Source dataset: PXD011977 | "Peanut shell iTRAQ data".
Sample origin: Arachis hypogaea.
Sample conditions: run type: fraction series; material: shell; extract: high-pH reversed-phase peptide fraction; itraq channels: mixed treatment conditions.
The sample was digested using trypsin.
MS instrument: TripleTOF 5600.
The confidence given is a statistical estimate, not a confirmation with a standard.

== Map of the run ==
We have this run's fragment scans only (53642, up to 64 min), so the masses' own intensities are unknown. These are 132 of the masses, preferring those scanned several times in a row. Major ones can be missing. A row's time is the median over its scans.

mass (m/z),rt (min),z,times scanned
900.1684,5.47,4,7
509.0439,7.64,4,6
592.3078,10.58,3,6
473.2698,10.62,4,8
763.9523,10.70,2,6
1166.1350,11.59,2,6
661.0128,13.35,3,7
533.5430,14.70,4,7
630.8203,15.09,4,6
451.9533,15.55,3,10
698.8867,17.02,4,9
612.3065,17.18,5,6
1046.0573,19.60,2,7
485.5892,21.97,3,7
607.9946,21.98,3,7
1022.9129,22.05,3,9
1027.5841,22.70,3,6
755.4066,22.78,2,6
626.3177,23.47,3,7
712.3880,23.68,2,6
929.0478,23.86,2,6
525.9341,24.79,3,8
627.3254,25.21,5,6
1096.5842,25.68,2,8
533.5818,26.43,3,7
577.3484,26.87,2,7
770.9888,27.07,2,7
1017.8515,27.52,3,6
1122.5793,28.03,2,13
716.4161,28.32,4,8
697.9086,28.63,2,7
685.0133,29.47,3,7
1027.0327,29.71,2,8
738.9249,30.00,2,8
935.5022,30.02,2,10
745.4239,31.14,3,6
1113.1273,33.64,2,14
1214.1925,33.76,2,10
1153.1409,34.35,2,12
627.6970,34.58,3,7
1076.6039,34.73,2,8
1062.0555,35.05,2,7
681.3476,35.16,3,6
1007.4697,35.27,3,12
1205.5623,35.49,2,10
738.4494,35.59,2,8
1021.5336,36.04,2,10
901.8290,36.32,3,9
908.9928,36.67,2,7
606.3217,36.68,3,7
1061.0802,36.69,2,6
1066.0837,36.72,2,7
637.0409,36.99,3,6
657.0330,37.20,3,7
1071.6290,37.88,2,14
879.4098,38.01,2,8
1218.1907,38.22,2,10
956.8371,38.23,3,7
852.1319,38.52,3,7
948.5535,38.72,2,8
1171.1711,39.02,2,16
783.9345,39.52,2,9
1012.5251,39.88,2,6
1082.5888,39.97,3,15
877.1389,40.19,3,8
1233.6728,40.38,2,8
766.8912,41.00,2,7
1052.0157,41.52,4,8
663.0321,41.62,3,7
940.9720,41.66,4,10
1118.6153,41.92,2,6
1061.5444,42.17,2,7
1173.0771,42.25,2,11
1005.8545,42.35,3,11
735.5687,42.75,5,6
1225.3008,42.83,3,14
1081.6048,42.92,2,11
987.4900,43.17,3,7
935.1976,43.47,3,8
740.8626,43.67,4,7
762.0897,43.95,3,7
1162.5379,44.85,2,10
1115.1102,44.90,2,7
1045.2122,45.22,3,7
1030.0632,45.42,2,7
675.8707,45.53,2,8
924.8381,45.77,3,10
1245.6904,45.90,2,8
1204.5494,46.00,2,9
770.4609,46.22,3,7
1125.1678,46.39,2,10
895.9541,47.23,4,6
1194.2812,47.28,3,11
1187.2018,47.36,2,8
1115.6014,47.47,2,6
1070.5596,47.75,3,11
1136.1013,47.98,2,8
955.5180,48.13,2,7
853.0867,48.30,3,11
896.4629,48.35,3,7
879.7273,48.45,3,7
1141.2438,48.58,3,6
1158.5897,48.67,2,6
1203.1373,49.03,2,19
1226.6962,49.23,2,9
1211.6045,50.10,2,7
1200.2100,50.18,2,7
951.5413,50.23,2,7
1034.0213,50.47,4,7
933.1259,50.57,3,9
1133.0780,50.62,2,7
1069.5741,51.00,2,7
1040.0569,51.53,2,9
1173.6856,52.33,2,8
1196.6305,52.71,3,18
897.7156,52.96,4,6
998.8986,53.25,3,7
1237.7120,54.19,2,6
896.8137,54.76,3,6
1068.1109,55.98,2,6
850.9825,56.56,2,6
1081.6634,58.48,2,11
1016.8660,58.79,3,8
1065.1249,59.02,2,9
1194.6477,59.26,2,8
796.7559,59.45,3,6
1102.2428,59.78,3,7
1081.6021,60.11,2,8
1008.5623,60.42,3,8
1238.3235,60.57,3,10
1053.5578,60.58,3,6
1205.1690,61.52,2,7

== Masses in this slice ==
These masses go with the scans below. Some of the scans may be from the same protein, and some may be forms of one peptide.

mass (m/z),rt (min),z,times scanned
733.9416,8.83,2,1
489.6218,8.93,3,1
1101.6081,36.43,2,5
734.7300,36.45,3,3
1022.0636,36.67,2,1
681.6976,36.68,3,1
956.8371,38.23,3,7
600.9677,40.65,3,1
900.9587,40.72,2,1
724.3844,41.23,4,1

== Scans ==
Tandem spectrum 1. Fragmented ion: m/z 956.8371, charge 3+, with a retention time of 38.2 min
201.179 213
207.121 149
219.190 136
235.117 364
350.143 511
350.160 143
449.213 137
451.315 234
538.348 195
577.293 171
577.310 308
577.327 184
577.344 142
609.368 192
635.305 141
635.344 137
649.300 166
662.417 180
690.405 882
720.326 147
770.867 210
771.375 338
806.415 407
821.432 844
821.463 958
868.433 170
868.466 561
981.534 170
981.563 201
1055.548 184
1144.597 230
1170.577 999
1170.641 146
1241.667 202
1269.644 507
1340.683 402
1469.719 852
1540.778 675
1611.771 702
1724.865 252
Best hit: (itraq8)-GTNLMPHDVAEAALYLGSDASK(itraq8) (99%)
Protein: Secoisolariciresinol dehydrogenase (Ahy_A08g040601, A0A445BZQ3)
Peak annotations: y1 (451.315) | y2 (538.348) | y6 (868.466) | y7 (981.563) | y8 (1144.597) | b3 (577.327) | b4 (690.405) | b5 (821.463) | b7 (1055.548) | b8 (1170.577) | b9 (1269.644) | b9++ (635.344) | b10 (1340.683) | b11 (1469.719) | b12 (1540.778) | b13 (1611.771) | b13++ (806.415) | b14 (1724.865) | b8-NH3++ (577.293) | internal-PH-CO (207.121) | internal-PH (235.117) | internal-PHD (350.143) | internal-PHDV (449.213)

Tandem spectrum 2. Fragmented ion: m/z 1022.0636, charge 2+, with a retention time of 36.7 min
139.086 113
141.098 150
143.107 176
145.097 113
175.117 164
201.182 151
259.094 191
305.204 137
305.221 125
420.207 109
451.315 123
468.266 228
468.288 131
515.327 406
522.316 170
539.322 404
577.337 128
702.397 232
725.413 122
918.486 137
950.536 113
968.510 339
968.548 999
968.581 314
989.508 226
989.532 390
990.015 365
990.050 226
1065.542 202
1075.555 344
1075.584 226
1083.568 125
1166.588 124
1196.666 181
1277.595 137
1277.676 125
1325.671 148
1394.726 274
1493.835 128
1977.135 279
Best hit: (itraq8)-YHLELDPQLDALVGR (90%)
Protein: Casein kinase II subunit alpha (Ahy_A01g003465, A0A445ETE7)
Peak annotations: y1 (175.117) | y5 (515.327) | y9 (968.548) | y10 (1083.568) | y11 (1196.666) | b1 (468.266) | b6 (1075.584) | y7-H2O (725.413) | y9-H2O (950.536) | a2 (577.337)

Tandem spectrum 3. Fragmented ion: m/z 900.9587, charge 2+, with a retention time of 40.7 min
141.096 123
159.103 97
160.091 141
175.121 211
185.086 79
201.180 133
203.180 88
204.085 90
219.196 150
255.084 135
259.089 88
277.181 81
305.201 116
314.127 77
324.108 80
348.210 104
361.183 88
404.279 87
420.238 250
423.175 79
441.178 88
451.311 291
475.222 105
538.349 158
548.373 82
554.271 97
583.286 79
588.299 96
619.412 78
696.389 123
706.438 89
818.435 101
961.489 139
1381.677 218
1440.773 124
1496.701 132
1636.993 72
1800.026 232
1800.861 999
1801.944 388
Best hit: (itraq8)-DYIGSLMELGQDR (99%)
Protein: Translation factor GUF1 homolog, mitochondrial (Ahy_A08g041022, A0A445C1E1)
Peak annotations: y1 (175.121) | y4 (475.222) | y5 (588.299) | y8 (961.489) | y12 (1381.677) | b1 (420.238) | b3 (696.389)

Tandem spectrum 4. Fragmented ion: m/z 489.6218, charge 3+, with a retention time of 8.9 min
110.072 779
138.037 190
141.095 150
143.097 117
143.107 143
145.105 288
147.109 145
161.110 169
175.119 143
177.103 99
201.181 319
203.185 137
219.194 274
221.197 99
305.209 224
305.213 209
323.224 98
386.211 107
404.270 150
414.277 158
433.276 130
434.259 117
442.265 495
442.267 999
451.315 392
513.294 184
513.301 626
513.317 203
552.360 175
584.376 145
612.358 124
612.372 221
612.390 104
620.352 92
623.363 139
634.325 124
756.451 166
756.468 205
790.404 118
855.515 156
Best hit: (itraq8)-HAVVGFTK(itraq8) (98%)
Protein: Secoisolariciresinol dehydrogenase (Ahy_A08g040601, A0A445BZQ3)
Peak annotations: y1 (451.315) | y2 (552.360) | y4 (756.451) | y5 (855.515) | y7++ (513.317) | b1 (442.267) | b2 (513.301) | b3 (612.372) | a1 (414.277) | a3 (584.376) | immonium H (110.072) | tag ion (305.209)

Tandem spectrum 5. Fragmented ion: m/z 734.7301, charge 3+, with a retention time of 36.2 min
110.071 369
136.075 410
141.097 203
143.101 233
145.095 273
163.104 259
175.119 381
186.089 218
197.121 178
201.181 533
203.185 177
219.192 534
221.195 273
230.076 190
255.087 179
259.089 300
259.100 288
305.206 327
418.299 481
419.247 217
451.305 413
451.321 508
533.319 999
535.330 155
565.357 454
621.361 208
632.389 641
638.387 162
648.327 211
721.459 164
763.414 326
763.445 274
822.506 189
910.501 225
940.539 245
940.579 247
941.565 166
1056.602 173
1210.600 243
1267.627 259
Best hit: (itraq8)-LDVMFNN(deam)AGITGVNK(itraq8) (65%) / (itraq8)-LDVMFN(deam)NAGITGVNK(itraq8) (30%)
Protein: Secoisolariciresinol dehydrogenase (Ahy_A08g040601, A0A445BZQ3)
Peak annotations (first sequence): y1 (451.321) | y2 (565.357) | y4 (721.459) | y5 (822.506) | b1 (418.299) | b2 (533.319) | b3 (632.389) | b4 (763.445) | b5 (910.501) | b8 (1210.600) | b9 (1267.627)

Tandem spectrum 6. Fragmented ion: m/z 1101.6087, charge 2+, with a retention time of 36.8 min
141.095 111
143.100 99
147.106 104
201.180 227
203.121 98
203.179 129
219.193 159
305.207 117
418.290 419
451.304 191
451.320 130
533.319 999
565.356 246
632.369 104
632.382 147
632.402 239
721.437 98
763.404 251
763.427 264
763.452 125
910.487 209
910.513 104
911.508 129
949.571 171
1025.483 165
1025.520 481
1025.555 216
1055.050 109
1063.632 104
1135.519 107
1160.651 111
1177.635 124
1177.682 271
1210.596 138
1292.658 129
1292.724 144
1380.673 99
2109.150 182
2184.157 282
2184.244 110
Best hit: (itraq8)-LDVMFN(deam)NAGITGVNK(itraq8) (99%)
Protein: Secoisolariciresinol dehydrogenase (Ahy_A08g040601, A0A445BZQ3)
Peak annotations: y1 (451.320) | y2 (565.356) | y4 (721.437) | y8 (1063.632) | y9 (1177.682) | y10 (1292.724) | b1 (418.290) | b2 (533.319) | b3 (632.402) | b4 (763.427) | b5 (910.513) | b6 (1025.520) | b8 (1210.596) | y9-NH3 (1160.651)

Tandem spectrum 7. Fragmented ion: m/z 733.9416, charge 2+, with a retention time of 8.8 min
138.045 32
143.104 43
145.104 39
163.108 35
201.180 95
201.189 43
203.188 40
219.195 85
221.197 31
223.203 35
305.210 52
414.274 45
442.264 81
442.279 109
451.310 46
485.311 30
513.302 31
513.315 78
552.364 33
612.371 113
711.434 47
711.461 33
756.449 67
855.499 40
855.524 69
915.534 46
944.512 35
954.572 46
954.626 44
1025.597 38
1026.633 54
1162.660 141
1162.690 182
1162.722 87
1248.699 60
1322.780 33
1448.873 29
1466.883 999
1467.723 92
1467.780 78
Same neutral mass as scan 4, at another charge and at about the same time. Shared peaks include that scan's b1, b3, y1, y2, y4 and y5.
Best hit: (itraq8)-HAVVGFTK(itraq8) (99%)
Protein: Secoisolariciresinol dehydrogenase (Ahy_A08g040601, A0A445BZQ3)
Peak annotations: y1 (451.310) | y2 (552.364) | y4 (756.449) | y5 (855.524) | b1 (442.279) | b2 (513.315) | b3 (612.371) | b4 (711.434) | b6 (915.534) | a1 (414.274) | a2 (485.311) | precursor (1466.883) | tag ion (305.210)

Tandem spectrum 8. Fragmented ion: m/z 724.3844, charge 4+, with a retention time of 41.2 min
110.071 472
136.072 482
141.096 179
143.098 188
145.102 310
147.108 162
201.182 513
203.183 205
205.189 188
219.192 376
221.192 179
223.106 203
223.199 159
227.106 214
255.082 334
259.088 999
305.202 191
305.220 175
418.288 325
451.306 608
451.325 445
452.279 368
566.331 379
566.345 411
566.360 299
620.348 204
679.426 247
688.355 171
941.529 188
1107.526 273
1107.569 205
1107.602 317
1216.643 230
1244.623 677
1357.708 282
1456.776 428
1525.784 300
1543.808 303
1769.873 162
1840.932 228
Best hit: (itraq8)-FINADNQHLVSPEAIDFLDK(itraq8) (99%)
Protein: Casein kinase II subunit alpha (Ahy_A01g003465, A0A445ETE7)
Peak annotations: y2 (566.345) | y3 (679.426) | y5 (941.529) | b1 (452.279) | b7 (1107.569) | b8 (1244.623) | b9 (1357.708) | b10 (1456.776) | b11 (1543.808) | b14 (1840.932) | b11-H2O (1525.784) | immonium H (110.071)

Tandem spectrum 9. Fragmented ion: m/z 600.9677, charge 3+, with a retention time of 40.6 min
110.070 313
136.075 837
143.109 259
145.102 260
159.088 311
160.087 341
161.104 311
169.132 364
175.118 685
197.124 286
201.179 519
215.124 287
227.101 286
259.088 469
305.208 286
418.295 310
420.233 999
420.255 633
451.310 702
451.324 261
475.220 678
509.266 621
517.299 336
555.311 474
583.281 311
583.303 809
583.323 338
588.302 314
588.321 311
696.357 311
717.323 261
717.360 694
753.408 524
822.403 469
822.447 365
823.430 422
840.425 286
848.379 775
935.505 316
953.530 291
Same neutral mass as scan 3, at another charge and at about the same time. Shared peaks include scan 3's b1, y1, y4 and y5.
Best hit: (itraq8)-DYIGSLMELGQDR (99%)
Protein: Translation factor GUF1 homolog, mitochondrial (Ahy_A08g041022, A0A445C1E1)
Peak annotations: y1 (175.118) | y4 (475.220) | y5 (588.302) | y6 (717.360) | y7 (848.379) | b1 (420.233) | b2 (583.303) | b4 (753.408) | b5 (840.425) | b6 (953.530) | b6-H2O (935.505) | a2 (555.311) | immonium Y (136.075) | tag ion (305.208)

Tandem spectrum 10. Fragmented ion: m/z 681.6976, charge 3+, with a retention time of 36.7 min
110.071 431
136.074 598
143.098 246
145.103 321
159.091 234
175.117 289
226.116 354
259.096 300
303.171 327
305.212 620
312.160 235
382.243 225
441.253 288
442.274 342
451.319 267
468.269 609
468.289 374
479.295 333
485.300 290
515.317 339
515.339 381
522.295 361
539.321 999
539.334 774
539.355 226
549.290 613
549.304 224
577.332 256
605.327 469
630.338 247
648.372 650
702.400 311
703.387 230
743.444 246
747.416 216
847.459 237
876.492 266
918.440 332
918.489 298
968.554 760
Same neutral mass as scan 2, at another charge and at about the same time. Shared peaks include scan 2's b1, y1, y5 and y9.
Best hit: (itraq8)-YHLELDPQLDALVGR (99%)
Protein: Casein kinase II subunit alpha (Ahy_A01g003465, A0A445ETE7)
Peak annotations: y1 (175.117) | y5 (515.339) | y7 (743.444) | y9 (968.554) | b1 (468.269) | b2 (605.327) | b2++ (303.171) | b4 (847.459) | a2 (577.332) | immonium H (110.071) | immonium Y (136.074) | tag ion (305.212)

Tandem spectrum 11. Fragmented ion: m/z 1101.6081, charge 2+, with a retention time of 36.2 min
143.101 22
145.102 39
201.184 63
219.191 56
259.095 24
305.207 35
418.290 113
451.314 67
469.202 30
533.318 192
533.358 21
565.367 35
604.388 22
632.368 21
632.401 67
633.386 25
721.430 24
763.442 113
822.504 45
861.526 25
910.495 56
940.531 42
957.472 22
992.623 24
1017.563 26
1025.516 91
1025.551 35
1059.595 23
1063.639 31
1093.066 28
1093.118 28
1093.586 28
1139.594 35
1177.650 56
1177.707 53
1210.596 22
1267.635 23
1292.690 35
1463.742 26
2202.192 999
The same precursor as scan 6. Recurring here: that scan's b4, b5, b6, b8, y1, y2, y8 and y9.
Best hit: (itraq8)-LDVMFN(deam)NAGITGVNK(itraq8) (95%)
Protein: Secoisolariciresinol dehydrogenase (Ahy_A08g040601, A0A445BZQ3)
Peak annotations: y1 (451.314) | y2 (565.367) | y5 (822.504) | y7 (992.623) | y8 (1063.639) | y9 (1177.707) | y10 (1292.690) | b1 (418.290) | b2 (533.318) | b3 (632.401) | b4 (763.442) | b5 (910.495) | b6 (1025.516) | b8 (1210.596) | b9 (1267.635) | b11-H2O (1463.742) | a3 (604.388) | precursor (2202.192)

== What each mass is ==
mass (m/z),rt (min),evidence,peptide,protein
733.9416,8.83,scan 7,(itraq8)-HAVVGFTK(itraq8),Secoisolariciresinol dehydrogenase (A0A445BZQ3)
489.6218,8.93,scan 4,(itraq8)-HAVVGFTK(itraq8),Secoisolariciresinol dehydrogenase (A0A445BZQ3)
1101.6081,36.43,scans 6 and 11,(itraq8)-LDVMFN(deam)NAGITGVNK(itraq8),Secoisolariciresinol dehydrogenase (A0A445BZQ3)
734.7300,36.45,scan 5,(itraq8)-LDVMFNN(deam)AGITGVNK(itraq8) (site uncertain),Secoisolariciresinol dehydrogenase (A0A445BZQ3)
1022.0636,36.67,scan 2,(itraq8)-YHLELDPQLDALVGR,Casein kinase II subunit alpha (A0A445ETE7)
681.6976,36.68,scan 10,(itraq8)-YHLELDPQLDALVGR,Casein kinase II subunit alpha (A0A445ETE7)
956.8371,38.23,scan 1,(itraq8)-GTNLMPHDVAEAALYLGSDASK(itraq8),Secoisolariciresinol dehydrogenase (A0A445BZQ3)
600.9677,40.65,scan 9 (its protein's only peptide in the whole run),(itraq8)-DYIGSLMELGQDR,"Translation factor GUF1 homolog, mitochondrial (A0A445C1E1) (rests on one peptide)"
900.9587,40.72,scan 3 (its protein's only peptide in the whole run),(itraq8)-DYIGSLMELGQDR,"Translation factor GUF1 homolog, mitochondrial (A0A445C1E1) (rests on one peptide)"
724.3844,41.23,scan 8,(itraq8)-FINADNQHLVSPEAIDFLDK(itraq8),Casein kinase II subunit alpha (A0A445ETE7)

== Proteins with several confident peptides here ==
- Scans 1, 4, 5, 6, 7 and 11: 3 peptides of Secoisolariciresinol dehydrogenase (Ahy_A08g040601, A0A445BZQ3). These scans cover residues 91-105, 169-176 and 223-244 of its 271 residues.
- Scans 2, 8 and 10: 2 peptides of Casein kinase II subunit alpha (Ahy_A01g003465, A0A445ETE7). These scans cover residues 358-372 and 381-400 of its 435 residues.